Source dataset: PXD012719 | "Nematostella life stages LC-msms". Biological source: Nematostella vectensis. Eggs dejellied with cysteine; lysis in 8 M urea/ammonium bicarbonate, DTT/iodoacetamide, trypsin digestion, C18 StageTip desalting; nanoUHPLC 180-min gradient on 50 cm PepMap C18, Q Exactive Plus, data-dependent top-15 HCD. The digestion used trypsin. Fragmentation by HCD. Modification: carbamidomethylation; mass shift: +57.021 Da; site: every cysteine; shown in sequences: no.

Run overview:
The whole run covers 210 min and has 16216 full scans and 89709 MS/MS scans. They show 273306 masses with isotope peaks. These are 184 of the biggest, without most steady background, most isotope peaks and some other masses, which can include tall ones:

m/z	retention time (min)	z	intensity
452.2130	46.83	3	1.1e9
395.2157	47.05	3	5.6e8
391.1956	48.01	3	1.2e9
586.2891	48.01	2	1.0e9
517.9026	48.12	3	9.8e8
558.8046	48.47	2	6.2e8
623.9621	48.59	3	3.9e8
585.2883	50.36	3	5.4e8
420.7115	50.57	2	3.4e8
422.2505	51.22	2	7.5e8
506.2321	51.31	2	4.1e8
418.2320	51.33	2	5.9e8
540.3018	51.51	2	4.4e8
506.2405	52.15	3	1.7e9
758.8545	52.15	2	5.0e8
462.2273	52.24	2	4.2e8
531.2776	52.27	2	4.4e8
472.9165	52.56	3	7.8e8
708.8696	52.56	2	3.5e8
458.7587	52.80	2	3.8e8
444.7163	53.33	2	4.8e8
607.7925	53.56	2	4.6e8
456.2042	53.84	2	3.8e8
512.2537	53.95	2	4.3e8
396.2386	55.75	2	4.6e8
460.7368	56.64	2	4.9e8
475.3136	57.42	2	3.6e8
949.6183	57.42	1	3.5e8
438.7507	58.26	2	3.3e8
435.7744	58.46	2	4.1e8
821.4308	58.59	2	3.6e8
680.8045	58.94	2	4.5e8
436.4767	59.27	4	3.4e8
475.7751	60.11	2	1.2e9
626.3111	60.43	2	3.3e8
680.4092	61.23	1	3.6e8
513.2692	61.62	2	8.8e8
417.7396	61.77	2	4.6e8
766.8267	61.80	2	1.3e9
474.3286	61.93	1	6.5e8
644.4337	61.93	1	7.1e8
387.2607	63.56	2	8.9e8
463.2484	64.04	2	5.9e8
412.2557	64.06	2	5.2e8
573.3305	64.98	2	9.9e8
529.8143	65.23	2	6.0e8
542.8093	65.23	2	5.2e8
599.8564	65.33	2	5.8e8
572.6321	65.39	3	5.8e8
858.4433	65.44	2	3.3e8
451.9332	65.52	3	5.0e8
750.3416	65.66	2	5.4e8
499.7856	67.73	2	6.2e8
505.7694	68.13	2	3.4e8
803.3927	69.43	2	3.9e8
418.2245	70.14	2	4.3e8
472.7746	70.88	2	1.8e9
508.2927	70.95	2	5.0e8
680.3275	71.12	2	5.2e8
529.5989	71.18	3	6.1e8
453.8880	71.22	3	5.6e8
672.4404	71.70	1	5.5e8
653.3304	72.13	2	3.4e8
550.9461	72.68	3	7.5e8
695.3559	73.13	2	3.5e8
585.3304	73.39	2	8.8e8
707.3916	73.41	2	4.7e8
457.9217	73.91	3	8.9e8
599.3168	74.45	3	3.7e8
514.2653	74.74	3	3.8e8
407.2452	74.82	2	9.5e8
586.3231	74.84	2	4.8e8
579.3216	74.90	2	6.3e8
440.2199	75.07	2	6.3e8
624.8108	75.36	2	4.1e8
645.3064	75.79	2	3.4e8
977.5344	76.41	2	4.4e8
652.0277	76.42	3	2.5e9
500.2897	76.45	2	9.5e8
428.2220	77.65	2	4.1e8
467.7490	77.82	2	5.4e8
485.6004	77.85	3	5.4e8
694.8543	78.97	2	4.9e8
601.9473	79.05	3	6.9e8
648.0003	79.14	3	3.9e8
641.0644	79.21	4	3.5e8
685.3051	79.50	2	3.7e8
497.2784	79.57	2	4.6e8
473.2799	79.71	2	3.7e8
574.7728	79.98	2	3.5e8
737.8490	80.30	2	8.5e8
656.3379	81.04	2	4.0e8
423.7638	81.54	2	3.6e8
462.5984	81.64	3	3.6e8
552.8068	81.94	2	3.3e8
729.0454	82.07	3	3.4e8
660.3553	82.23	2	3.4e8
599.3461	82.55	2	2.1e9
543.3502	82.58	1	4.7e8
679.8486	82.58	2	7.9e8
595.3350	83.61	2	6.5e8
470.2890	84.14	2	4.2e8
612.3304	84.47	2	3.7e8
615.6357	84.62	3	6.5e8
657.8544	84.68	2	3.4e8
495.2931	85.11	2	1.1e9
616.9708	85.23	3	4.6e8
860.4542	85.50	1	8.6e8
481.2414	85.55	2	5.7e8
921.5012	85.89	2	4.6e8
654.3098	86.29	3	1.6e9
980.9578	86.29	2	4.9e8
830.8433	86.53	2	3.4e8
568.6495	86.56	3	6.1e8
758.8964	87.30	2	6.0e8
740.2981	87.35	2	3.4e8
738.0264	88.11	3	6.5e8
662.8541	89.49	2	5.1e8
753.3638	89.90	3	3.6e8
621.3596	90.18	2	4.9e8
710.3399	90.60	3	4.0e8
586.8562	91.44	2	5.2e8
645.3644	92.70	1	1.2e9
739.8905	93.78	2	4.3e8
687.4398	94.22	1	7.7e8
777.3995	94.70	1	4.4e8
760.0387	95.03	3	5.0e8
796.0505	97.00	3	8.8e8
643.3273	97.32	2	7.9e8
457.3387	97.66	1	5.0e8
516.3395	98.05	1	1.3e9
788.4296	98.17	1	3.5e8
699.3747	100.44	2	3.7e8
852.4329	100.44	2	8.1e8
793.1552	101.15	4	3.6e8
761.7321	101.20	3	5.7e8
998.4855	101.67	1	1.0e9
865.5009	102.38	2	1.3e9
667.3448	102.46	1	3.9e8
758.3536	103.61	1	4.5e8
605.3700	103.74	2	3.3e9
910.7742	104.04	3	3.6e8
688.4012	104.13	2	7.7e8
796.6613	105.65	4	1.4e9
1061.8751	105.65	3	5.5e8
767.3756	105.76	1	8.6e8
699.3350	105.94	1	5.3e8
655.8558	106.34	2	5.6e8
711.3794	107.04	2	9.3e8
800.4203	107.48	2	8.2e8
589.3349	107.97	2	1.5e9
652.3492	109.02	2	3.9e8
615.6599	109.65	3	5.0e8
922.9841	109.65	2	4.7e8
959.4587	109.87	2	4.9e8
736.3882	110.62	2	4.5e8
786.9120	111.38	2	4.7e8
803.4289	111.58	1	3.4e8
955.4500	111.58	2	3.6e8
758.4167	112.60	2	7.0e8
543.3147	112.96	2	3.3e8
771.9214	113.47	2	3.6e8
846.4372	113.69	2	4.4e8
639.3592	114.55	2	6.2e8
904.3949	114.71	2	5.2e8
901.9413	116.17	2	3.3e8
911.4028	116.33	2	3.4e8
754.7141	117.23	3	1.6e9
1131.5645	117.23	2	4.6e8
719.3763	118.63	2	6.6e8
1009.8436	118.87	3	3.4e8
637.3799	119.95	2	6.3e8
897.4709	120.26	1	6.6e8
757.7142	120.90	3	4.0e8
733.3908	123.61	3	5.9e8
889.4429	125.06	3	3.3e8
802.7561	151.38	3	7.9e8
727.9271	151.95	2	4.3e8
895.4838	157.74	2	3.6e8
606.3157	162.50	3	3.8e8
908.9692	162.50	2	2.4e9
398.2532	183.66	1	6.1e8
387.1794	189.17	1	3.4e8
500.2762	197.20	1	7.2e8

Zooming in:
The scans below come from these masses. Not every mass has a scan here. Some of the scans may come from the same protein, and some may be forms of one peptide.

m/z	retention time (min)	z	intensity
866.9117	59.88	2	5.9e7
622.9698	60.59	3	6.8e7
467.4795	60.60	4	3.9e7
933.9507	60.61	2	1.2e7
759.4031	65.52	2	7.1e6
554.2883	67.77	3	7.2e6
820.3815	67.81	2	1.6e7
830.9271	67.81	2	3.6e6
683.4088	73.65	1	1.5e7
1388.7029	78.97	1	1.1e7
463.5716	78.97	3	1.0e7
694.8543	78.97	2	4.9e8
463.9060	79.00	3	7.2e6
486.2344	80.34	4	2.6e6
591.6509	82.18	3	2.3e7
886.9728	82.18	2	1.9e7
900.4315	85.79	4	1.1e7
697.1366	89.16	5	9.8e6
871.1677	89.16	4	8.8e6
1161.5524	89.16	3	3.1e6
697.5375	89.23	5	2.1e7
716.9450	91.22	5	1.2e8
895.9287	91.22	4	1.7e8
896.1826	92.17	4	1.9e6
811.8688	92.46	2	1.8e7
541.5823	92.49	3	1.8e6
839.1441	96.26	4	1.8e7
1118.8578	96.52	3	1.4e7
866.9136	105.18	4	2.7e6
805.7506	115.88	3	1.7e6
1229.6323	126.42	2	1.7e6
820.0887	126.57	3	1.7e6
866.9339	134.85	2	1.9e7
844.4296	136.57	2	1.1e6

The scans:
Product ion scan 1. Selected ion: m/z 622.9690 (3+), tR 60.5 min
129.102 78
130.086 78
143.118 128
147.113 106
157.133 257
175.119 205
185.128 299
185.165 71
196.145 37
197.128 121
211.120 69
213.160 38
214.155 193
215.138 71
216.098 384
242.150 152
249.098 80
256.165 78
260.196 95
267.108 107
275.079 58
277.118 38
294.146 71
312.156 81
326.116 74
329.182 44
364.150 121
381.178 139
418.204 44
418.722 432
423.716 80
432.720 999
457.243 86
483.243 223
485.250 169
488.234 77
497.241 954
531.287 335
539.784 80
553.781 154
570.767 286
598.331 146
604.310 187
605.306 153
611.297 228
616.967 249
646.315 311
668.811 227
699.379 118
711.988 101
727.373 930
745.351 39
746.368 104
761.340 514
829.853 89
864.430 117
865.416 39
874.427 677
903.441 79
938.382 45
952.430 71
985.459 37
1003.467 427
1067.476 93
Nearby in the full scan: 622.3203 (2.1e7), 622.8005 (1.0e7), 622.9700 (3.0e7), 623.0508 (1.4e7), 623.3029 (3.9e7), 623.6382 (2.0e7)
Call: ARQELEHELDDLNER, very strong
Protein: Myosin motor domain-containing protein (NEMVEDRAFT_v1g60683, A7RUF8)
Fragment assignments: 175.12 (y1); 418.20 (y3); 531.29 (y4); 646.32 (y5); 761.34 (y6); 381.18 (y6^2); 874.43 (y7); 1003.47 (y8); 570.77 (y9^2); 485.25 (b4); 598.33 (b5); 727.37 (b6); 864.43 (b7); 432.72 (b7^2); 497.24 (b8^2); 553.78 (b9^2); 611.30 (b10^2); 668.81 (b11^2); 985.46 (y8-18); 211.12 (b2-17); 423.72 (b7-18^2); 488.23 (b8-18^2); 699.38 (a6); 616.97 (parent-18^3); 249.10 (int. EH-18); 267.11 (int. EH)

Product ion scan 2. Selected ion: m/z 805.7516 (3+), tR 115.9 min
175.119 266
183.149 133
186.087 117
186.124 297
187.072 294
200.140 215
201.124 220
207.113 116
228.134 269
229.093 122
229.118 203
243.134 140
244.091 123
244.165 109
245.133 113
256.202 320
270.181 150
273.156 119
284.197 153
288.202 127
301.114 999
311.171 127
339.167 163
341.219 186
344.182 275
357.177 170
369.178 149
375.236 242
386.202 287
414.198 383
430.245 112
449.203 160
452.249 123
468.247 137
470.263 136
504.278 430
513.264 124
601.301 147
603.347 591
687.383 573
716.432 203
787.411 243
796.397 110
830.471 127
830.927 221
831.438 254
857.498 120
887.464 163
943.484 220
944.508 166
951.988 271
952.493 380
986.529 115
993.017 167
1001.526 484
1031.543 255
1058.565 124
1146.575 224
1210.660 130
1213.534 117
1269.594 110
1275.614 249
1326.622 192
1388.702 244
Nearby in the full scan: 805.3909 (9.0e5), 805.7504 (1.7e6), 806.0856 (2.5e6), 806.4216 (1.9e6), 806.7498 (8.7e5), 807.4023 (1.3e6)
Call: DANIVELSGKLEDSNNLVESLR, very strong
Protein: Myosin motor domain-containing protein (NEMVEDRAFT_v1g60683, A7RUF8)
Fragment assignments: 175.12 (y1); 288.20 (y2); 375.24 (y3); 504.28 (y4); 603.35 (y5); 716.43 (y6); 830.47 (y7); 944.51 (y8); 1031.54 (y9); 1146.58 (y10); 1275.61 (y11); 1388.70 (y12); 787.41 (y14^2); 830.93 (y15^2); 887.46 (y16^2); 951.99 (y17^2); 1001.53 (y18^2); 187.07 (b2); 301.11 (b3); 414.20 (b4); 513.26 (b5); 943.48 (y17-17^2); 993.02 (y18-17^2); 386.20 (a4); 186.09 (int. AN); 186.12 (int. GK); 200.14 (int. NI-28); 201.12 (int. LS); 228.13 (int. NI); 229.09 (int. NN); 229.12 (int. VE); 243.13 (int. EL); 273.16 (int. SGK); 952.49 (y17^2 isotope)

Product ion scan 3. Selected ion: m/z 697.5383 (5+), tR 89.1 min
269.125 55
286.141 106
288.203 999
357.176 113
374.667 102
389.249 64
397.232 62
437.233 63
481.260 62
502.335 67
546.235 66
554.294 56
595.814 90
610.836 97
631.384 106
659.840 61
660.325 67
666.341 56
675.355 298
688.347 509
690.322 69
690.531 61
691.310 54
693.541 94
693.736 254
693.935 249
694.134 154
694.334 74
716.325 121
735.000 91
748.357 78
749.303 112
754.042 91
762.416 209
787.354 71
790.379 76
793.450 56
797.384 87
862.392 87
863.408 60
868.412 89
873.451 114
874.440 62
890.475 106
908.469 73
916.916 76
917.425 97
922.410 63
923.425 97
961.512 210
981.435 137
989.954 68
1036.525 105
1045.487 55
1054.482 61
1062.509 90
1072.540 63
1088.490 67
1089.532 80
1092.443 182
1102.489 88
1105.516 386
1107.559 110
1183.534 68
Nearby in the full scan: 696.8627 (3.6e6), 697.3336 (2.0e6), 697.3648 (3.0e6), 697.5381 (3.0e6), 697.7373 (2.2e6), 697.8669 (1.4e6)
Call: QELEHELDDLNERLDEQGGATQAQMELNKK at M+2, strong
Protein: Myosin motor domain-containing protein (NEMVEDRAFT_v1g60683, A7RUF8)
Fragment assignments: 389.25 (y3); 502.34 (y4); 631.38 (y5); 762.42 (y6); 890.48 (y7); 961.51 (y8); 481.26 (y8^2); 595.81 (y10^2); 659.84 (y12^2); 688.35 (y13^2); 754.04 (y20^3); 868.41 (y23^3); 989.95 (b16^2); 873.45 (y7-17); 437.23 (y7-17^2); 1072.54 (y9-17); 749.30 (b6-17); 374.67 (b6-18^2); 862.39 (b7-17); 1092.44 (b9-17); 546.24 (b9-18^2); 916.92 (b15-17^2); 981.44 (b16-17^2); 1045.49 (b17-17^2); 1102.49 (b19-17^2); 693.54 (parent-18^5); 693.74 (parent-17^5); 357.18 (int. LNE); 693.94 (parent-17^5 isotope); 694.13 (parent-17^5 2nd isotope); 694.33 (parent-17^5 3rd isotope); 917.43 (b15-17^2 isotope)

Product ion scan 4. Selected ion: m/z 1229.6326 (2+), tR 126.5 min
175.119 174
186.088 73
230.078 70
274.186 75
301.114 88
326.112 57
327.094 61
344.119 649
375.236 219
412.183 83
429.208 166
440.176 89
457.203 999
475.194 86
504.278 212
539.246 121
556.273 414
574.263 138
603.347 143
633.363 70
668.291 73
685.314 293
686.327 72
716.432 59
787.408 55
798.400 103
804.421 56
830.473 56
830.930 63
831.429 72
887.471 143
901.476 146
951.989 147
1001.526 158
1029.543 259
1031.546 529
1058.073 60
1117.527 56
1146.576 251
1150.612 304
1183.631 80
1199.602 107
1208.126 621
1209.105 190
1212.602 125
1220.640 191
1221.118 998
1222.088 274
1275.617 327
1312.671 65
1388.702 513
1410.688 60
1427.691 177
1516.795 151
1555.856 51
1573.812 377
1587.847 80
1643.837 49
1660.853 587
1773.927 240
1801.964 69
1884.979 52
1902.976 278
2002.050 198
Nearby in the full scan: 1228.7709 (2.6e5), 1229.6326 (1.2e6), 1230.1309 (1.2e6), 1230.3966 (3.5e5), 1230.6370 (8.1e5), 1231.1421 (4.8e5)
Relative to scan 2, this peptide measures about 43.02 Da heavier. Recurring here: that scan's y10, y11, y12, y14^2, y15^2, y16^2, y17^2 and y18^2. Moved by the same mass: that scan's b5 to 556.27.
Call: [Carbamyl]-DANIVELSGKLEDSNNLVESLR, moderate
Protein: Myosin motor domain-containing protein (NEMVEDRAFT_v1g60683, A7RUF8), if the peptide is right
Fragment assignments: 175.12 (y1); 375.24 (y3); 504.28 (y4); 603.35 (y5); 716.43 (y6); 830.47 (y7); 1031.55 (y9); 1146.58 (y10); 1275.62 (y11); 1388.70 (y12); 1516.80 (y13); 1573.81 (y14); 787.41 (y14^2); 1660.85 (y15); 830.93 (y15^2); 1773.93 (y16); 887.47 (y16^2); 1902.98 (y17); 951.99 (y17^2); 2002.05 (y18); 1001.53 (y18^2); 1058.07 (y19^2); 1150.61 (y21^2); 230.08 (b2); 344.12 (b3); 457.20 (b4); 556.27 (b5); 685.31 (b6); 798.40 (b7); 1183.63 (b11); 1312.67 (b12); 1427.69 (b13); 1643.84 (y15-17); 1884.98 (y17-18); 326.11 (b3-18); 327.09 (b3-17); 440.18 (b4-17); 539.25 (b5-17); 668.29 (b6-17); 1410.69 (b13-17); 429.21 (a4); 1221.12 (parent-17^2); 186.09 (int. AN); 831.43 (y15^2 isotope)

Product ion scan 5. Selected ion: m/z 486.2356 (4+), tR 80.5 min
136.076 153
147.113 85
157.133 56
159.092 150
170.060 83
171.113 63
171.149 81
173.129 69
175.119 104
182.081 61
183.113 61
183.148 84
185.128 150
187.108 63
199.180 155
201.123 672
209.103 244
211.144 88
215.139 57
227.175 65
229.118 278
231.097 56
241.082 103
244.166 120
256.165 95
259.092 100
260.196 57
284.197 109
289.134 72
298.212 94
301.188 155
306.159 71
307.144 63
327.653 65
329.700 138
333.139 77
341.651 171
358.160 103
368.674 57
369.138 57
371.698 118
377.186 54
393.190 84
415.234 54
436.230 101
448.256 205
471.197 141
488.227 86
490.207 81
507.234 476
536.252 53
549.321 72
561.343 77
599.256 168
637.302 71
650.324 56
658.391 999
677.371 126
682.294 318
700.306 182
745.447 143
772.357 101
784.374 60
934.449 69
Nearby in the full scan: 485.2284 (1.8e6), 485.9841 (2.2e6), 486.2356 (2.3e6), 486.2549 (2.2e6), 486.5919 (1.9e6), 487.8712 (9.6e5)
Call: DLEEQALAHEQAVNSMR at M+1, very strong
Protein: Myosin motor domain-containing protein (NEMVEDRAFT_v1g60683, A7RUF8)
Fragment assignments: 175.12 (y1); 306.16 (y2); 393.19 (y3); 507.23 (y4); 934.45 (y8); 536.25 (y9^2); 229.12 (b2); 358.16 (b3); 289.13 (y2-17); 490.21 (y4-17); 201.12 (a2); 256.17 (int. ALA)

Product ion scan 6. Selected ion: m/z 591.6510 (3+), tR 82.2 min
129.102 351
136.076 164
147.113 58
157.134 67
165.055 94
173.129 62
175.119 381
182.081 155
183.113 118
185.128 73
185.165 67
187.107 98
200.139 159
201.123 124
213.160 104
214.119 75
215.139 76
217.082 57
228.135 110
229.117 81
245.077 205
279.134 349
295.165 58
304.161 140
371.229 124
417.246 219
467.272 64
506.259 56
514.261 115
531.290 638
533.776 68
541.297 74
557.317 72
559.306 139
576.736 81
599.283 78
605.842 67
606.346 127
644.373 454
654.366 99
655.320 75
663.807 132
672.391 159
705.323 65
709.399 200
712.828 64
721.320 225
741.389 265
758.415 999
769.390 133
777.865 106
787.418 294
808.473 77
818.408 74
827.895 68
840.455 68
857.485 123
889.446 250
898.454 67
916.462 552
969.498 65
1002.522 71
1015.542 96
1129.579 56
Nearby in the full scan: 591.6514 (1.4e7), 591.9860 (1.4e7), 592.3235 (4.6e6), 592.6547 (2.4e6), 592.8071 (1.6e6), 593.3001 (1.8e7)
Call: KLESTLDEVNLNLER, very strong
Protein: Myosin motor domain-containing protein (NEMVEDRAFT_v1g60683, A7RUF8)
Fragment assignments: 175.12 (y1); 304.16 (y2); 417.25 (y3); 531.29 (y4); 644.37 (y5); 758.42 (y6); 857.49 (y7); 371.23 (b3); 559.31 (b5); 672.39 (b6); 787.42 (b7); 916.46 (b8); 1129.58 (b10); 514.26 (y4-17); 741.39 (y6-17); 840.46 (y7-17); 969.50 (y8-17); 541.30 (b5-18); 898.45 (b8-18); 200.14 (int. NL-28); 201.12 (int. LD-28); 214.12 (int. VN); 215.14 (int. TL); 217.08 (int. ES); 228.14 (int. NL); 229.12 (int. LD); 245.08 (int. DE)

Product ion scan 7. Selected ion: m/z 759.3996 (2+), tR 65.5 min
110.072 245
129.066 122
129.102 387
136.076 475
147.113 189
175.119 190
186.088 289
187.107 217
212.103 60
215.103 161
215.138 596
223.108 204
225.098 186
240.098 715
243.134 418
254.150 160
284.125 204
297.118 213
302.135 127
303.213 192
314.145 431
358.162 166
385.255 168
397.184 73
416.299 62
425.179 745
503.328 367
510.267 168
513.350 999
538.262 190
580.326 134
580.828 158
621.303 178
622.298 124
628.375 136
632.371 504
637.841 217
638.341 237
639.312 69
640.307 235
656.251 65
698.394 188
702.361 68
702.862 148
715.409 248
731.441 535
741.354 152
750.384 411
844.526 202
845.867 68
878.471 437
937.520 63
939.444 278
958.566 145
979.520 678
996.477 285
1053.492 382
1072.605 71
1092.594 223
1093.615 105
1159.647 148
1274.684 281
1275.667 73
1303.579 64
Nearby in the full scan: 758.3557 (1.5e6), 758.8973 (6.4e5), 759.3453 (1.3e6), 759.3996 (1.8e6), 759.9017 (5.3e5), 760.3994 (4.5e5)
Call: LEDSNNLVESLRK at M+1, very strong
Protein: Myosin motor domain-containing protein (NEMVEDRAFT_v1g60683, A7RUF8)
Fragment assignments: 147.11 (y1); 303.21 (y2); 416.30 (y3); 503.33 (y4); 632.37 (y5); 731.44 (y6); 844.53 (y7); 958.57 (y8); 1072.61 (y9); 1159.65 (y10); 580.33 (y10^2); 1274.68 (y11); 637.84 (y11^2); 702.36 (y12^2); 243.13 (b2); 358.16 (b3); 129.10 (y1-18); 656.25 (b6-17); 996.48 (b9-18); 215.14 (a2); 750.38 (parent-17^2); 580.83 (y10^2 isotope); 638.34 (y11^2 isotope); 702.86 (y12^2 isotope)

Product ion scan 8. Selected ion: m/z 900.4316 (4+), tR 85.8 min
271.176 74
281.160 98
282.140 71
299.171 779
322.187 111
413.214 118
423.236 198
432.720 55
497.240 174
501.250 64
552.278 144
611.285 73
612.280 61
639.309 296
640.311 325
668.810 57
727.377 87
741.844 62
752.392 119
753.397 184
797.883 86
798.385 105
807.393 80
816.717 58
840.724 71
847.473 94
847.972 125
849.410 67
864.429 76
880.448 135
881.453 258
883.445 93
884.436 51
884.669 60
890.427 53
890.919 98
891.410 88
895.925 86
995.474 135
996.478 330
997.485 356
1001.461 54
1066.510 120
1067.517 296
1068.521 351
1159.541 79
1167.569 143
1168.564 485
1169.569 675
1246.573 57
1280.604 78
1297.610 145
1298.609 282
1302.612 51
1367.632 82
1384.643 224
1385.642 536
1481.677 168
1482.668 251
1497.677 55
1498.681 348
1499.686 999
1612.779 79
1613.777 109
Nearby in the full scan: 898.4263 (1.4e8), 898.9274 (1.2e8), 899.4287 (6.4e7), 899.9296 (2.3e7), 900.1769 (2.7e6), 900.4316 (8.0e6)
Call: ARQELEHELDDLNERLDEQGGATQAQM[Oxidation]ELNK at M+2, strong
Protein: Myosin motor domain-containing protein (NEMVEDRAFT_v1g60683, A7RUF8)
Fragment assignments: 849.41 (y7); 1302.61 (y23^2); 727.38 (b6); 864.43 (b7); 432.72 (b7^2); 497.24 (b8^2); 668.81 (b11^2); 816.72 (b21^3); 1246.57 (y12-17)

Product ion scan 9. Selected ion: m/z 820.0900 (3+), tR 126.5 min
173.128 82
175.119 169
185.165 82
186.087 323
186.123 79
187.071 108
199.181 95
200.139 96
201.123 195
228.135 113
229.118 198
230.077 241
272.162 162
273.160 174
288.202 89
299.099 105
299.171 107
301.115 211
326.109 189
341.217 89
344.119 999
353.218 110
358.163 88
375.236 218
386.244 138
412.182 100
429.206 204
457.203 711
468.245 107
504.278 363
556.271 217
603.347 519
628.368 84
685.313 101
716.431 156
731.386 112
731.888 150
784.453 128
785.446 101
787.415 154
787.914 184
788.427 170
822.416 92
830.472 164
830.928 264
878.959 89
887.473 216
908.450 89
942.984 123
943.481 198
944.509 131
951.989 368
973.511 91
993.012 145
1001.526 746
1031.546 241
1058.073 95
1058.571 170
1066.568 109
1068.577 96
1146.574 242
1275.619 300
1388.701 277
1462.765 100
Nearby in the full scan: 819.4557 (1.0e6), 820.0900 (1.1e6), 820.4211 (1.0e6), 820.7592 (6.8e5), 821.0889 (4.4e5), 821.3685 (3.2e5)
Compared with scan 2, this peptide measures about 43.02 Da heavier. Shared peaks include that scan's y10, y11, y12, y14^2, y15^2, y16^2, y17^2 and y18^2. Moved by the same mass: scan 2's b4 to 457.20, b5 to 556.27.
Call: [Carbamyl]-DANIVELSGKLEDSNNLVESLR, strong
Protein: Myosin motor domain-containing protein (NEMVEDRAFT_v1g60683, A7RUF8)
Fragment assignments: 175.12 (y1); 288.20 (y2); 375.24 (y3); 504.28 (y4); 603.35 (y5); 716.43 (y6); 830.47 (y7); 944.51 (y8); 1031.55 (y9); 1146.57 (y10); 1275.62 (y11); 1388.70 (y12); 787.42 (y14^2); 830.93 (y15^2); 887.47 (y16^2); 951.99 (y17^2); 1001.53 (y18^2); 1058.07 (y19^2); 230.08 (b2); 344.12 (b3); 457.20 (b4); 556.27 (b5); 685.31 (b6); 822.42 (y15-17^2); 878.96 (y16-17^2); 942.98 (y17-18^2); 943.48 (y17-17^2); 993.01 (y18-17^2); 326.11 (b3-18); 429.21 (a4); 173.13 (int. LS-28); 186.09 (int. AN); 186.12 (int. GK); 200.14 (int. NI-28); 201.12 (int. LS); 228.14 (int. NI); 229.12 (int. VE); 299.17 (int. ANI); 358.16 (int. LED); 787.91 (y14^2 isotope); 1058.57 (y19^2 isotope)

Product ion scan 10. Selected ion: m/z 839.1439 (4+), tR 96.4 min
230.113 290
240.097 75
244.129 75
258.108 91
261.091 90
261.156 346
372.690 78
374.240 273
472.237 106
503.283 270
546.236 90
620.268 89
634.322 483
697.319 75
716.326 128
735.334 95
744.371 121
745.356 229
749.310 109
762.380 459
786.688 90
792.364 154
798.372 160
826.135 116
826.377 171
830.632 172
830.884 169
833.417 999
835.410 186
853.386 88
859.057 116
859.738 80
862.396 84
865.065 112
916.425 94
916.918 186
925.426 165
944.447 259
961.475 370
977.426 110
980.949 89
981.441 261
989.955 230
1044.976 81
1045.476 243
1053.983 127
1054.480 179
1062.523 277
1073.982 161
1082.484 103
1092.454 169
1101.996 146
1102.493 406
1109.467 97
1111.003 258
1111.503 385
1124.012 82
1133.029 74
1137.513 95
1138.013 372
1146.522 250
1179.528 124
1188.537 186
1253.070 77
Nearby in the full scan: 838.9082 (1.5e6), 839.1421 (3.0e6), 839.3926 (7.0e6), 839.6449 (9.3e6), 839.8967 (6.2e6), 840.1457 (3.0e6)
Call: QELEHELDDLNERLDEQGGATQAQMELNK, very strong
Protein: Myosin motor domain-containing protein (NEMVEDRAFT_v1g60683, A7RUF8)
Fragment assignments: 261.16 (y2); 374.24 (y3); 503.28 (y4); 634.32 (y5); 762.38 (y6); 833.42 (y7); 961.48 (y8); 1062.52 (y9); 258.11 (b2); 1109.47 (b9); 925.43 (b15^2); 989.96 (b16^2); 1053.98 (b17^2); 1082.48 (b18^2); 1111.00 (b19^2); 1146.52 (b20^2); 798.37 (b21^3); 244.13 (y2-17); 744.37 (y6-18); 745.36 (y6-17); 372.69 (y6-18^2); 944.45 (y8-17); 472.24 (y8-18^2); 240.10 (b2-18); 620.27 (b5-17); 749.31 (b6-17); 862.40 (b7-17); 977.43 (b8-17); 1092.45 (b9-17); 546.24 (b9-18^2); 916.43 (b15-18^2); 916.92 (b15-17^2); 980.95 (b16-18^2); 981.44 (b16-17^2); 1044.98 (b17-18^2); 1045.48 (b17-17^2); 1073.98 (b18-17^2); 1102.00 (b19-18^2); 1102.49 (b19-17^2); 1137.51 (b20-18^2); 1138.01 (b20-17^2); 1188.54 (b21-17^2); 230.11 (a2); 261.09 (int. ME); 1054.48 (b17^2 isotope); 1111.50 (b19^2 isotope)

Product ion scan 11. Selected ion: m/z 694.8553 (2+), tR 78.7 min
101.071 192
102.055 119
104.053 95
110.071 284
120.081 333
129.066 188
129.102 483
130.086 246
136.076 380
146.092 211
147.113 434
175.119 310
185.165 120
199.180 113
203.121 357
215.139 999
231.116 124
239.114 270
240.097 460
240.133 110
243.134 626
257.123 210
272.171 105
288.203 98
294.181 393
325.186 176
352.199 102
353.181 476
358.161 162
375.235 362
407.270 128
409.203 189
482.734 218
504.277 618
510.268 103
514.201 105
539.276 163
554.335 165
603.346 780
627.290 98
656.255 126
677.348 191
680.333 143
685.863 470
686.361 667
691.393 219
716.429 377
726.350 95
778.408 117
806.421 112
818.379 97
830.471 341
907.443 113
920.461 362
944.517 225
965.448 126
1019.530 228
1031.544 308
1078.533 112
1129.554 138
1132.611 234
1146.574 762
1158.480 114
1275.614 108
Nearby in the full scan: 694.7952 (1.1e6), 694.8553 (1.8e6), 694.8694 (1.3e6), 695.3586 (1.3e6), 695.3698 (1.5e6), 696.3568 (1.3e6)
Against scan 2, this peptide measures about 1026.54 Da lighter. The peaks in common include scan 2's y4, y5, y6, y7, y8, y9, y10 and y11.
Call: LEDSNNLVESLR, very strong
Protein: Myosin motor domain-containing protein (NEMVEDRAFT_v1g60683, A7RUF8)
Fragment assignments: 175.12 (y1); 288.20 (y2); 375.24 (y3); 504.28 (y4); 603.35 (y5); 716.43 (y6); 830.47 (y7); 944.52 (y8); 1031.54 (y9); 1146.57 (y10); 1275.61 (y11); 243.13 (b2); 358.16 (b3); 1129.55 (y10-17); 656.26 (b6-17); 215.14 (a2); 102.06 (immonium E)

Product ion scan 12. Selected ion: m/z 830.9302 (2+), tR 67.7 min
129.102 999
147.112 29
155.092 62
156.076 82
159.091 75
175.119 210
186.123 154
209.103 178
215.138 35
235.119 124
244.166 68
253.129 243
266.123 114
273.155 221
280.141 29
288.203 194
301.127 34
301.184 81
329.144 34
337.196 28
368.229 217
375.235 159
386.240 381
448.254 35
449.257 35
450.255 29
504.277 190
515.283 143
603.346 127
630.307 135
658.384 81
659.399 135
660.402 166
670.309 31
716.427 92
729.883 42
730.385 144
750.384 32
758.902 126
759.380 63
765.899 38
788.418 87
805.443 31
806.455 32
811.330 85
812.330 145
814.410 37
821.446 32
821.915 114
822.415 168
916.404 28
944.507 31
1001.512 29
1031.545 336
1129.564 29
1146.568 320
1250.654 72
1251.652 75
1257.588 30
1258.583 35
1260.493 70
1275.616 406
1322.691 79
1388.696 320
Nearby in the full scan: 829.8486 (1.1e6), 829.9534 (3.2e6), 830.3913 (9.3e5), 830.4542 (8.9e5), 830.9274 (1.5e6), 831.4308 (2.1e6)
Relative to scan 11, the neutral mass is about 272.15 Da heavier. Recurring here: scan 11's y3, y4, y5, y6, y8, y9, y10 and y11. Shifted by that mass: scan 11's b2 to 515.28 (b5 here), b3 to 630.31 (b6 here).
Call: SGKLEDSNNLVESLR, very strong
Protein: Myosin motor domain-containing protein (NEMVEDRAFT_v1g60683, A7RUF8)
Fragment assignments: 175.12 (y1); 288.20 (y2); 375.24 (y3); 504.28 (y4); 603.35 (y5); 716.43 (y6); 944.51 (y8); 1031.55 (y9); 1146.57 (y10); 1275.62 (y11); 1388.70 (y12); 758.90 (y13^2); 273.16 (b3); 386.24 (b4); 515.28 (b5); 630.31 (b6); 1258.58 (y11-17); 750.38 (y13-17^2); 368.23 (b4-18); 821.92 (parent-18^2); 822.42 (parent-17^2); 186.12 (int. GK)

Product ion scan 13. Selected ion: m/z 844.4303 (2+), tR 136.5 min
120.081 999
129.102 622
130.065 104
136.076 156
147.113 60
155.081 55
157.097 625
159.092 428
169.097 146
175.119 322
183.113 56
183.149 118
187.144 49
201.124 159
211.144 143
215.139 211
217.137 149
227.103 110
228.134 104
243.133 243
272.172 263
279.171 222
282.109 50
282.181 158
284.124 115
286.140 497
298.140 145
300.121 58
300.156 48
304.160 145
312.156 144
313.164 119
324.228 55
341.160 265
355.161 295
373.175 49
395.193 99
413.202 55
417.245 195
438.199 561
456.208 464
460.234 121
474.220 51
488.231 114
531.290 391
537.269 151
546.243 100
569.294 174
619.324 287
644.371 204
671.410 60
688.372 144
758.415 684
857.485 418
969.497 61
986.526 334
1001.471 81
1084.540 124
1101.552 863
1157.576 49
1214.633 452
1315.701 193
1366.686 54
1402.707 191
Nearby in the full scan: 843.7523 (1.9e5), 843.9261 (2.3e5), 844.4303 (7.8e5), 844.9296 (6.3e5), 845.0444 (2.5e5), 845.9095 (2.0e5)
Compared with scan 6, this peptide measures about 85.09 Da lighter. Recurring here: that scan's y1, y2, y3, y4, y5, y6 and y7. Shifted by that mass: that scan's b3 to 286.14 (b2 here), b5 to 474.22 (b4 here).
Call: [Carbamyl]-LESTLDEVNLNLER, strong
Protein: Myosin motor domain-containing protein (NEMVEDRAFT_v1g60683, A7RUF8)
Fragment assignments: 175.12 (y1); 304.16 (y2); 417.25 (y3); 531.29 (y4); 644.37 (y5); 758.42 (y6); 857.49 (y7); 986.53 (y8); 1101.55 (y9); 1214.63 (y10); 1315.70 (y11); 1402.71 (y12); 157.10 (b1); 286.14 (b2); 373.18 (b3); 474.22 (b4); 1157.58 (b10); 969.50 (y8-17); 1084.54 (y9-17); 355.16 (b3-18); 456.21 (b4-18); 569.29 (b5-18); 1366.69 (b12-18); 129.10 (a1); 187.14 (int. TL-28); 215.14 (int. TL); 228.13 (int. NL); 243.13 (int. LE)

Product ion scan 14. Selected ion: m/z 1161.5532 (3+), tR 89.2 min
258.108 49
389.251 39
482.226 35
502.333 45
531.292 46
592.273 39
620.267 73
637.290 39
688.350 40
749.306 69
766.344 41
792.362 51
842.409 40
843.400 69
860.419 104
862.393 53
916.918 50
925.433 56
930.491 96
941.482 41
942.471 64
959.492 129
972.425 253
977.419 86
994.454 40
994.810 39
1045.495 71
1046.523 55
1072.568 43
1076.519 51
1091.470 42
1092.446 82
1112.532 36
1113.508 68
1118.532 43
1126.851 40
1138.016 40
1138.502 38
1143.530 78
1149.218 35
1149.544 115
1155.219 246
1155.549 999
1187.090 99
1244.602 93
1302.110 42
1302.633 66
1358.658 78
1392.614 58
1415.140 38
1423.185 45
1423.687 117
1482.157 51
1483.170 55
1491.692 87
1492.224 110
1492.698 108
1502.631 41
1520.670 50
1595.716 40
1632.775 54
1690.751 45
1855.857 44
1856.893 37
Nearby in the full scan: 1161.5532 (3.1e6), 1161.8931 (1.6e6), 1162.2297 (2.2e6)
Call: QELEHELDDLNERLDEQGGATQAQMELNKK at M+1, strong
Protein: Myosin motor domain-containing protein (NEMVEDRAFT_v1g60683, A7RUF8)
Fragment assignments: 389.25 (y3); 502.33 (y4); 688.35 (y13^2); 1632.78 (y15); 1187.09 (y21^2); 1244.60 (y22^2); 1302.11 (y23^2); 1358.66 (y24^2); 1423.19 (y25^2); 1491.69 (y26^2); 1118.53 (y29^3); 258.11 (b2); 637.29 (b5); 766.34 (b6); 994.45 (b8); 925.43 (b15^2); 482.23 (b4-18); 620.27 (b5-17); 749.31 (b6-17); 862.39 (b7-17); 977.42 (b8-17); 1091.47 (b9-18); 1092.45 (b9-17); 916.92 (b15-17^2); 1138.02 (b20-17^2); 1482.16 (b26-17^2); 1595.72 (b28-17^2); 1155.22 (parent-18^3); 1155.55 (parent-17^3); 1423.69 (y25^2 isotope)

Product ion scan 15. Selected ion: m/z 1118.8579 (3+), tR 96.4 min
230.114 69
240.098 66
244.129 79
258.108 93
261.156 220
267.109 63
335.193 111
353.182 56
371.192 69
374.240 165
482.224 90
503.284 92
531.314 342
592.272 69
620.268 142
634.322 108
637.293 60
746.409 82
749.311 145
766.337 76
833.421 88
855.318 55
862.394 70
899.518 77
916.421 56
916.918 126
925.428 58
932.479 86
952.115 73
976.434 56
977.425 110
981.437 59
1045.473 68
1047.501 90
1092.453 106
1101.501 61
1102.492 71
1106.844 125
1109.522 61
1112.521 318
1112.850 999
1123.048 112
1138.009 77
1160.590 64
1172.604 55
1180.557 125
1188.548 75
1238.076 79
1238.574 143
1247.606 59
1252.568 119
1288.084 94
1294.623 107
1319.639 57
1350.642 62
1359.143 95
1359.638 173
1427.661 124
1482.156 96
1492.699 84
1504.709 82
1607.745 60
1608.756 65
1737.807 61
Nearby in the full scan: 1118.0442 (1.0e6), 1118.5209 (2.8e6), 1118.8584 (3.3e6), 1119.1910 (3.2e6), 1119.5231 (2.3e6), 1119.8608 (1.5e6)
Call: QELEHELDDLNERLDEQGGATQAQMELNK at M+1, very strong
Protein: Myosin motor domain-containing protein (NEMVEDRAFT_v1g60683, A7RUF8)
Fragment assignments: 261.16 (y2); 374.24 (y3); 503.28 (y4); 634.32 (y5); 833.42 (y7); 1247.61 (y12); 1504.71 (y14); 1123.05 (y20^2); 1180.56 (y21^2); 1238.08 (y22^2); 1294.62 (y23^2); 1359.14 (y24^2); 1427.66 (y25^2); 258.11 (b2); 371.19 (b3); 637.29 (b5); 766.34 (b6); 925.43 (b15^2); 244.13 (y2-17); 240.10 (b2-18); 353.18 (b3-18); 482.22 (b4-18); 620.27 (b5-17); 749.31 (b6-17); 862.39 (b7-17); 976.43 (b8-18); 977.43 (b8-17); 1092.45 (b9-17); 916.42 (b15-18^2); 916.92 (b15-17^2); 981.44 (b16-17^2); 1045.47 (b17-17^2); 1102.49 (b19-17^2); 1138.01 (b20-17^2); 1252.57 (b22-17^2); 1288.08 (b23-17^2); 1482.16 (b26-17^2); 230.11 (a2); 1112.52 (parent-18^3); 1112.85 (parent-17^3); 267.11 (int. EH); 1238.57 (y22^2 isotope); 1359.64 (y24^2 isotope)

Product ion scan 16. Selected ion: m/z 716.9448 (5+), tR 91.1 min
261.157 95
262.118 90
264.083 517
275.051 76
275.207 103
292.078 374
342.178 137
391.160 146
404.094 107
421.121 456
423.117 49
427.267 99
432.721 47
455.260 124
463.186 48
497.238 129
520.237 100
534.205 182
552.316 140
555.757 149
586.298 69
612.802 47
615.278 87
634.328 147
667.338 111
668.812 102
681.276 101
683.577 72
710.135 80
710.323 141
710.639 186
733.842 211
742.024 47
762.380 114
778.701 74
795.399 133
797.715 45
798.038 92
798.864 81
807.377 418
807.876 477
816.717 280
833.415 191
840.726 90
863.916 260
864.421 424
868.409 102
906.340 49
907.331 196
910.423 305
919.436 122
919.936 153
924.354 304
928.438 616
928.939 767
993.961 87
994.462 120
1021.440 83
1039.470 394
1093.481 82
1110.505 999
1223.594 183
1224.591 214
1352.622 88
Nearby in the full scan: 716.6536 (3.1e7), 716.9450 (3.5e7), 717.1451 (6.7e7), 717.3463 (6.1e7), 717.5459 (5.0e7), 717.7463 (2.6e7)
Against scan 10, this peptide measures about 227.14 Da heavier. Recurring here: scan 10's y2, y5, y6 and y7. Moved by the same mass, divided by the ion's charge: scan 10's b19^2 to 1224.59 (b21^2 here).
Call: ARQELEHELDDLNERLDEQGGATQAQMELNK, strong
Protein: Myosin motor domain-containing protein (NEMVEDRAFT_v1g60683, A7RUF8)
Fragment assignments: 261.16 (y2); 634.33 (y5); 762.38 (y6); 833.42 (y7); 864.42 (b7); 432.72 (b7^2); 497.24 (b8^2); 668.81 (b11^2); 778.70 (b19^3); 797.72 (b20^3); 1224.59 (b21^2); 816.72 (b21^3)

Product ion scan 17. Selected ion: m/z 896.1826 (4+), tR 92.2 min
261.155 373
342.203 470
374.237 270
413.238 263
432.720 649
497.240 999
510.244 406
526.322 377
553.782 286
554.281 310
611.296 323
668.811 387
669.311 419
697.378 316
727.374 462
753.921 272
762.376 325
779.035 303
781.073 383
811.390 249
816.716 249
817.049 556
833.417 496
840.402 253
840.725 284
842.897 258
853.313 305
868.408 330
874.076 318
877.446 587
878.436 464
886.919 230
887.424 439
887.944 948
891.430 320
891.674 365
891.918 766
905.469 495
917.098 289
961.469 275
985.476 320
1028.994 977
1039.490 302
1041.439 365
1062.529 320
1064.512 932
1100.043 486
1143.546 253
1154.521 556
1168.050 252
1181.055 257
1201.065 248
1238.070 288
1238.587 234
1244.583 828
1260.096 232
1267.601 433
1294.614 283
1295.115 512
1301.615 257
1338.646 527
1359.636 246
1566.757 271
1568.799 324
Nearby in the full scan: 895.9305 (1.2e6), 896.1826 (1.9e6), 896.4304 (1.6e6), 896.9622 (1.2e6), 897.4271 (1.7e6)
Call: ARQELEHELDDLNERLDEQGGATQAQMELNK at M+1, moderate / ARQELEHELDDLN[Deamidated]ERLDEQGGATQAQMELNK, very weak
The extra dalton could be deamidation or an isotope peak.
Protein: Myosin motor domain-containing protein (NEMVEDRAFT_v1g60683, A7RUF8)
Fragment assignments (best match): 261.16 (y2); 374.24 (y3); 762.38 (y6); 833.42 (y7); 961.47 (y8); 1062.53 (y9); 1238.07 (y22^2); 1294.61 (y23^2); 727.37 (b6); 432.72 (b7^2); 497.24 (b8^2); 553.78 (b9^2); 611.30 (b10^2); 668.81 (b11^2); 816.72 (b21^3); 1260.10 (b22^2); 840.40 (b22^3); 874.08 (b23^3); 1301.62 (b23-18^2); 891.43 (parent-18^4); 891.67 (parent-17^4); 554.28 (b9^2 isotope); 669.31 (b11^2 isotope); 817.05 (b21^3 isotope); 891.92 (parent-17^4 isotope); 1295.12 (y23^2 isotope)

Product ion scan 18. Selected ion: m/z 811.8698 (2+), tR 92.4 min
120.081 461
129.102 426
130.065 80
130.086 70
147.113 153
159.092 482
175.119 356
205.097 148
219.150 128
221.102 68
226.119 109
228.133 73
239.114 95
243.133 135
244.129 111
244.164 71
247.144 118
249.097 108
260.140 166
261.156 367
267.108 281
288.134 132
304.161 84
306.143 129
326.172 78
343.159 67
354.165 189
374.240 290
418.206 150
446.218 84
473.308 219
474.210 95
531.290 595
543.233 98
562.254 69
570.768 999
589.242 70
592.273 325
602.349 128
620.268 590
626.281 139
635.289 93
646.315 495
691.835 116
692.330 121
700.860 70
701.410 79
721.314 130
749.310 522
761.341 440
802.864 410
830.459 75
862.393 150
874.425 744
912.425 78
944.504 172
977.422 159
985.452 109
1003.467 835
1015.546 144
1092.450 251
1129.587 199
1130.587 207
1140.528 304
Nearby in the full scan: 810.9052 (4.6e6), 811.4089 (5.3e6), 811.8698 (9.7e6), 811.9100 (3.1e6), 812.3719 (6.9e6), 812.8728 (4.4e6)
Relative to scan 1, this peptide measures about 244.16 Da lighter. Shared peaks include scan 1's y1, y3, y4, y5, y6, y7, y8 and y9^2. Moved by the same mass: scan 1's b5 to 354.17 (b3 here), b7 to 620.27 (b5 here).
Call: [Gln->pyro-Glu]-QELEHELDDLNER, very strong
Protein: Myosin motor domain-containing protein (NEMVEDRAFT_v1g60683, A7RUF8)
Fragment assignments: 175.12 (y1); 304.16 (y2); 418.21 (y3); 531.29 (y4); 646.32 (y5); 761.34 (y6); 874.43 (y7); 1003.47 (y8); 1140.53 (y9); 570.77 (y9^2); 635.29 (y10^2); 691.84 (y11^2); 354.17 (b3); 620.27 (b5); 749.31 (b6); 862.39 (b7); 977.42 (b8); 1092.45 (b9); 985.45 (y8-18); 562.25 (y9-17^2); 626.28 (y10-18^2); 326.17 (a3); 592.27 (a5); 721.31 (a6); 802.86 (parent-18^2); 228.13 (int. LN); 239.11 (int. EH-28); 243.13 (int. EL); 249.10 (int. EH-18); 267.11 (int. EH); 343.16 (int. DLN); 692.33 (y11^2 isotope)
Probable co-eluting peptide: FGTWNANEVEVLNK (2+, m/z 810.91): 147.11 (y1); 205.10 (b2); 261.16 (y2); 306.14 (b3); 374.24 (y3); 473.31 (y4); 602.35 (y5); 830.46 (y7); 944.50 (y8); 1015.55 (y9); 1129.59 (y10)

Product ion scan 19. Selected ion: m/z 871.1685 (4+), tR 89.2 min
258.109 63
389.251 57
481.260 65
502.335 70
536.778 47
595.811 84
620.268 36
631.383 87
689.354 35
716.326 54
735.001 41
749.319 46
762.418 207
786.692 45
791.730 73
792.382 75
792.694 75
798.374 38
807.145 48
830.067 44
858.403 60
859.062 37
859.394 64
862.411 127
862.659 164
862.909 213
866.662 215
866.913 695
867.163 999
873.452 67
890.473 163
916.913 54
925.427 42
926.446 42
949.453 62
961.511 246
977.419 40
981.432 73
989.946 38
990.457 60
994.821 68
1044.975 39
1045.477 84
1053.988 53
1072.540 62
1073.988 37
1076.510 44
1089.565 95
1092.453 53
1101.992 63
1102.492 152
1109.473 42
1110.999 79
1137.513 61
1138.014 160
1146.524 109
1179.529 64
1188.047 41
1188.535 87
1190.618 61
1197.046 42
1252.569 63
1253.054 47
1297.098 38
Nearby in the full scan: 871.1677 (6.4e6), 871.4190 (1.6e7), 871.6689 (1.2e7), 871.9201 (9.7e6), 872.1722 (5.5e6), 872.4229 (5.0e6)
Against scan 10, this peptide measures about 128.10 Da heavier. The peaks in common include scan 10's b2, b9, b15^2, b16^2, b17^2, b19^2, b20^2 and b21^3. Shifted by that mass: scan 10's y2 to 389.25 (y3 here), y3 to 502.34 (y4 here), y4 to 631.38 (y5 here), y5 to 762.42 (y6 here), y6 to 890.47 (y7 here).
Call: QELEHELDDLNERLDEQGGATQAQMELNKK, very strong
Protein: Myosin motor domain-containing protein (NEMVEDRAFT_v1g60683, A7RUF8)
Fragment assignments: 389.25 (y3); 502.34 (y4); 631.38 (y5); 762.42 (y6); 890.47 (y7); 961.51 (y8); 481.26 (y8^2); 1089.57 (y9); 1190.62 (y10); 595.81 (y10^2); 791.73 (y21^3); 830.07 (y22^3); 994.82 (y26^3); 258.11 (b2); 1109.47 (b9); 925.43 (b15^2); 989.95 (b16^2); 1053.99 (b17^2); 1111.00 (b19^2); 1146.52 (b20^2); 1197.05 (b21^2); 798.37 (b21^3); 873.45 (y7-17); 1072.54 (y9-17); 536.78 (y9-17^2); 620.27 (b5-17); 749.32 (b6-17); 977.42 (b8-17); 1092.45 (b9-17); 859.39 (b14-17^2); 916.91 (b15-17^2); 981.43 (b16-17^2); 1044.98 (b17-18^2); 1045.48 (b17-17^2); 1073.99 (b18-17^2); 1101.99 (b19-18^2); 1102.49 (b19-17^2); 1137.51 (b20-18^2); 1138.01 (b20-17^2); 1188.05 (b21-18^2); 1188.54 (b21-17^2); 1252.57 (b22-17^2); 866.66 (parent-18^4); 866.91 (parent-17^4); 867.16 (parent-17^4 isotope); 990.46 (b16^2 isotope)

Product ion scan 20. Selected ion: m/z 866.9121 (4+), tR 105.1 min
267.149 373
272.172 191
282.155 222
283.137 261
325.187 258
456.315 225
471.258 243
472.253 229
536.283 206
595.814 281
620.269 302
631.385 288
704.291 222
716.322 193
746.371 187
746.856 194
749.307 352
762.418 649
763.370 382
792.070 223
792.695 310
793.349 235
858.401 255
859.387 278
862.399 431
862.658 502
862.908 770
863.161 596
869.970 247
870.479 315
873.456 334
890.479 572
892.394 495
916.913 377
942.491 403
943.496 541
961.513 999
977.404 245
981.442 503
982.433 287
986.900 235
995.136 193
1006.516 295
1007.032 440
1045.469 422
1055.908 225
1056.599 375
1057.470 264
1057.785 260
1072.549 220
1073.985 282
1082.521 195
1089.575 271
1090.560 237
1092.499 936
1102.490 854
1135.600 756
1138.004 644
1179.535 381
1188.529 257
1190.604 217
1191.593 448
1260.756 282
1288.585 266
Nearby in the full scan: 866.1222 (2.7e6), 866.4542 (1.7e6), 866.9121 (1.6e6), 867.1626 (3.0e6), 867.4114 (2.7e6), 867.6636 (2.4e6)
Relative to scan 19, the neutral mass is about 17.03 Da lighter. Shared peaks include scan 19's y5, y6, y7, y8, y9, y10 and y10^2. Moved by the same mass, divided by the ion's charge: scan 19's b15^2 to 916.91, b16^2 to 981.44, b17^2 to 1045.47, b19^2 to 1102.49, b20^2 to 1138.00.
Call: [Gln->pyro-Glu]-QELEHELDDLNERLDEQGGATQAQMELNKK, very strong
Protein: Myosin motor domain-containing protein (NEMVEDRAFT_v1g60683, A7RUF8)
Fragment assignments: 631.39 (y5); 762.42 (y6); 890.48 (y7); 961.51 (y8); 1089.58 (y9); 1190.60 (y10); 595.81 (y10^2); 620.27 (b5); 749.31 (b6); 862.40 (b7); 977.40 (b8); 916.91 (b15^2); 981.44 (b16^2); 1045.47 (b17^2); 1073.99 (b18^2); 716.32 (b18^3); 1102.49 (b19^2); 1138.00 (b20^2); 1188.53 (b21^2); 792.70 (b21^3); 873.46 (y7-17); 943.50 (y8-18); 472.25 (y8-18^2); 1072.55 (y9-17); 536.28 (y9-18^2); 1179.54 (b21-18^2); 862.66 (parent-17^4); 862.91 (parent-17^4 isotope); 863.16 (parent-17^4 2nd isotope)

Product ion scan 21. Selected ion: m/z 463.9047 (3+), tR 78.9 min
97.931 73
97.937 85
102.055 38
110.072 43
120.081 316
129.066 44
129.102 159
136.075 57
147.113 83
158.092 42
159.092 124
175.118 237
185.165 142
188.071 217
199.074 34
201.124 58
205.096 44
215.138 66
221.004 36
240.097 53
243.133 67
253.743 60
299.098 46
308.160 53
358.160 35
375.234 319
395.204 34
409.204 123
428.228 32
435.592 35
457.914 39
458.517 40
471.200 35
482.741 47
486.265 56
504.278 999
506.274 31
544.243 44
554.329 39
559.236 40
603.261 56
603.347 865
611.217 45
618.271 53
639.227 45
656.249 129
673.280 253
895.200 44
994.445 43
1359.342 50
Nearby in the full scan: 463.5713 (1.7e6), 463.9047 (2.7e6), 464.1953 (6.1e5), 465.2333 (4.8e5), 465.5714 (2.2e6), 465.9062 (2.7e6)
Call: LEDSNNLVESLR at M+1, very strong
Protein: Myosin motor domain-containing protein (NEMVEDRAFT_v1g60683, A7RUF8)
Fragment assignments: 175.12 (y1); 375.23 (y3); 504.28 (y4); 603.35 (y5); 243.13 (b2); 358.16 (b3); 559.24 (b5); 673.28 (b6); 158.09 (y1-17); 486.27 (y4-18); 656.25 (b6-17); 215.14 (a2); 201.12 (int. SL); 102.06 (immonium E)

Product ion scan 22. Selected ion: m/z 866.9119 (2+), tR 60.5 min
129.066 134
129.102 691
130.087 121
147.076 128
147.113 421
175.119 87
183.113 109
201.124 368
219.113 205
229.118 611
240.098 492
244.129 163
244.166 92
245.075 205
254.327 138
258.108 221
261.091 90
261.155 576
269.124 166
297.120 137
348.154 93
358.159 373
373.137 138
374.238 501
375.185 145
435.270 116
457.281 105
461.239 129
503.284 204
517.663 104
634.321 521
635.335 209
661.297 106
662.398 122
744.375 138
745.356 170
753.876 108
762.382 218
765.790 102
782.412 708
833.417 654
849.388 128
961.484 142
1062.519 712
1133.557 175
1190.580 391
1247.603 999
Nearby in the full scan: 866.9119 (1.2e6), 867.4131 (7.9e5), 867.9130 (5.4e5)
Relative to scan 10, this peptide measures about 1620.74 Da lighter. Shared peaks include that scan's y2, y3, y4, y5, y6, y7, y8 and y9.
Call: LDEQGGATQAQMELNK, very strong
Protein: Myosin motor domain-containing protein (NEMVEDRAFT_v1g60683, A7RUF8)
Fragment assignments: 147.11 (y1); 261.16 (y2); 374.24 (y3); 503.28 (y4); 634.32 (y5); 762.38 (y6); 833.42 (y7); 961.48 (y8); 1062.52 (y9); 1133.56 (y10); 1190.58 (y11); 1247.60 (y12); 229.12 (b2); 358.16 (b3); 129.10 (y1-18); 130.09 (y1-17); 244.13 (y2-17); 744.38 (y6-18); 745.36 (y6-17); 201.12 (a2); 129.07 (int. GA); 240.10 (int. EQ-18); 245.08 (int. DE); 258.11 (int. EQ); 261.09 (int. ME); 373.14 (int. DEQ)

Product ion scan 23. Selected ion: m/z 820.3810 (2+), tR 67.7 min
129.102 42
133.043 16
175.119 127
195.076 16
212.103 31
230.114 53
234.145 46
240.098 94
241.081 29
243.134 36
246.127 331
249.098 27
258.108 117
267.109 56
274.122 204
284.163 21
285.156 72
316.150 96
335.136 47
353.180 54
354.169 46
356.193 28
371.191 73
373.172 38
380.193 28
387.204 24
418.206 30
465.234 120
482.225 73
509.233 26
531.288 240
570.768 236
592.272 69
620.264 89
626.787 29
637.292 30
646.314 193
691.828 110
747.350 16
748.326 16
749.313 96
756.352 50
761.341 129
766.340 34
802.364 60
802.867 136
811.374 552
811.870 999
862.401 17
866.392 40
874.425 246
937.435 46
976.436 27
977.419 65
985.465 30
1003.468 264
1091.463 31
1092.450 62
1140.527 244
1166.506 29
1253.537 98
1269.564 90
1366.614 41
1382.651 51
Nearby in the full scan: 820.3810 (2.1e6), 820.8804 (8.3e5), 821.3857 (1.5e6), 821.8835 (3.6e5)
Against scan 18, this peptide measures about 17.02 Da heavier. Shared peaks include scan 18's y4, y5, y6, y7, y8, y9, y9^2 and y11^2. Shifted by that mass: that scan's b3 to 371.19, b5 to 637.29, b6 to 766.34.
Call: QELEHELDDLNER, very strong
Protein: Myosin motor domain-containing protein (NEMVEDRAFT_v1g60683, A7RUF8)
Fragment assignments: 175.12 (y1); 418.21 (y3); 531.29 (y4); 646.31 (y5); 761.34 (y6); 874.43 (y7); 1003.47 (y8); 1140.53 (y9); 570.77 (y9^2); 1269.56 (y10); 1382.65 (y11); 691.83 (y11^2); 756.35 (y12^2); 258.11 (b2); 371.19 (b3); 637.29 (b5); 766.34 (b6); 985.47 (y8-18); 747.35 (y12-18^2); 240.10 (b2-18); 241.08 (b2-17); 353.18 (b3-18); 354.17 (b3-17); 482.23 (b4-18); 620.26 (b5-17); 748.33 (b6-18); 749.31 (b6-17); 862.40 (b7-17); 976.44 (b8-18); 977.42 (b8-17); 1091.46 (b9-18); 1092.45 (b9-17); 230.11 (a2); 811.37 (parent-18^2); 811.87 (parent-17^2); 243.13 (int. EL); 249.10 (int. EH-18); 267.11 (int. EH); 380.19 (int. LEH); 509.23 (int. ELEH)

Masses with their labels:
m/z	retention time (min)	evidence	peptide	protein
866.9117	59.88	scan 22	LDEQGGATQAQMELNK	Myosin motor domain-containing protein (A7RUF8)
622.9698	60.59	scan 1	ARQELEHELDDLNER	Myosin motor domain-containing protein (A7RUF8)
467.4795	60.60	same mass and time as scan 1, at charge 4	ARQELEHELDDLNER	Myosin motor domain-containing protein (A7RUF8)
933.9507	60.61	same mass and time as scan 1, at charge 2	ARQELEHELDDLNER	Myosin motor domain-containing protein (A7RUF8)
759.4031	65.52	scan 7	LEDSNNLVESLRK at M+1	Myosin motor domain-containing protein (A7RUF8)
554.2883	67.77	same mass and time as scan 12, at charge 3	SGKLEDSNNLVESLR	Myosin motor domain-containing protein (A7RUF8)
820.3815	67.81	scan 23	QELEHELDDLNER	Myosin motor domain-containing protein (A7RUF8)
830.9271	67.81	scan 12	SGKLEDSNNLVESLR	Myosin motor domain-containing protein (A7RUF8)
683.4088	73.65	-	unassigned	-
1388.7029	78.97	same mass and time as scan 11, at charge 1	LEDSNNLVESLR	Myosin motor domain-containing protein (A7RUF8)
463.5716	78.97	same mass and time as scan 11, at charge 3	LEDSNNLVESLR	Myosin motor domain-containing protein (A7RUF8)
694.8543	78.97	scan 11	LEDSNNLVESLR	Myosin motor domain-containing protein (A7RUF8)
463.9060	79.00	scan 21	LEDSNNLVESLR at M+1	Myosin motor domain-containing protein (A7RUF8)
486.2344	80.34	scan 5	DLEEQALAHEQAVNSMR at M+1	Myosin motor domain-containing protein (A7RUF8)
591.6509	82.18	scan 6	KLESTLDEVNLNLER	Myosin motor domain-containing protein (A7RUF8)
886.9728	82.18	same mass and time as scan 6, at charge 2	KLESTLDEVNLNLER	Myosin motor domain-containing protein (A7RUF8)
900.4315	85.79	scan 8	ARQELEHELDDLNERLDEQGGATQAQM[Oxidation]ELNK at M+2	Myosin motor domain-containing protein (A7RUF8)
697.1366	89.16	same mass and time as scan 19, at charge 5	QELEHELDDLNERLDEQGGATQAQMELNKK	Myosin motor domain-containing protein (A7RUF8)
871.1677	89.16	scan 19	QELEHELDDLNERLDEQGGATQAQMELNKK	Myosin motor domain-containing protein (A7RUF8)
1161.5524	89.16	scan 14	QELEHELDDLNERLDEQGGATQAQMELNKK at M+1	Myosin motor domain-containing protein (A7RUF8)
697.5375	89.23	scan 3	QELEHELDDLNERLDEQGGATQAQMELNKK at M+2	Myosin motor domain-containing protein (A7RUF8)
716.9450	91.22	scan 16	ARQELEHELDDLNERLDEQGGATQAQMELNK	Myosin motor domain-containing protein (A7RUF8)
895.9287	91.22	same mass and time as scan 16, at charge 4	ARQELEHELDDLNERLDEQGGATQAQMELNK	Myosin motor domain-containing protein (A7RUF8)
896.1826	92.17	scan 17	ARQELEHELDDLNERLDEQGGATQAQMELNK at M+1 (uncertain)	Myosin motor domain-containing protein (A7RUF8)
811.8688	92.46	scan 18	[Gln->pyro-Glu]-QELEHELDDLNER	Myosin motor domain-containing protein (A7RUF8)
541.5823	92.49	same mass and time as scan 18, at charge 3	[Gln->pyro-Glu]-QELEHELDDLNER	Myosin motor domain-containing protein (A7RUF8)
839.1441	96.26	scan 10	QELEHELDDLNERLDEQGGATQAQMELNK	Myosin motor domain-containing protein (A7RUF8)
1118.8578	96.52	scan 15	QELEHELDDLNERLDEQGGATQAQMELNK at M+1	Myosin motor domain-containing protein (A7RUF8)
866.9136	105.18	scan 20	[Gln->pyro-Glu]-QELEHELDDLNERLDEQGGATQAQMELNKK	Myosin motor domain-containing protein (A7RUF8)
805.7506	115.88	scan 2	DANIVELSGKLEDSNNLVESLR	Myosin motor domain-containing protein (A7RUF8)
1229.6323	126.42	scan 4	[Carbamyl]-DANIVELSGKLEDSNNLVESLR (uncertain)	Myosin motor domain-containing protein (A7RUF8), if the peptide is right
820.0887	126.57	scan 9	[Carbamyl]-DANIVELSGKLEDSNNLVESLR	Myosin motor domain-containing protein (A7RUF8)
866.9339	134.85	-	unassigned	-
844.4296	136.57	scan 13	[Carbamyl]-LESTLDEVNLNLER	Myosin motor domain-containing protein (A7RUF8)

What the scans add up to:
- Scans 1, 2, 3, 5, 6, 7, 8, 9, 10, 11, 12, 13, 14, 15, 16, 17, 18, 19, 20, 21, 22 and 23: 13 peptides of Myosin motor domain-containing protein (NEMVEDRAFT_v1g60683, A7RUF8). These scans cover residues 308-322, 366-388, 417-448 and 459-475 of its 513 residues. Scan 4 may belong here too.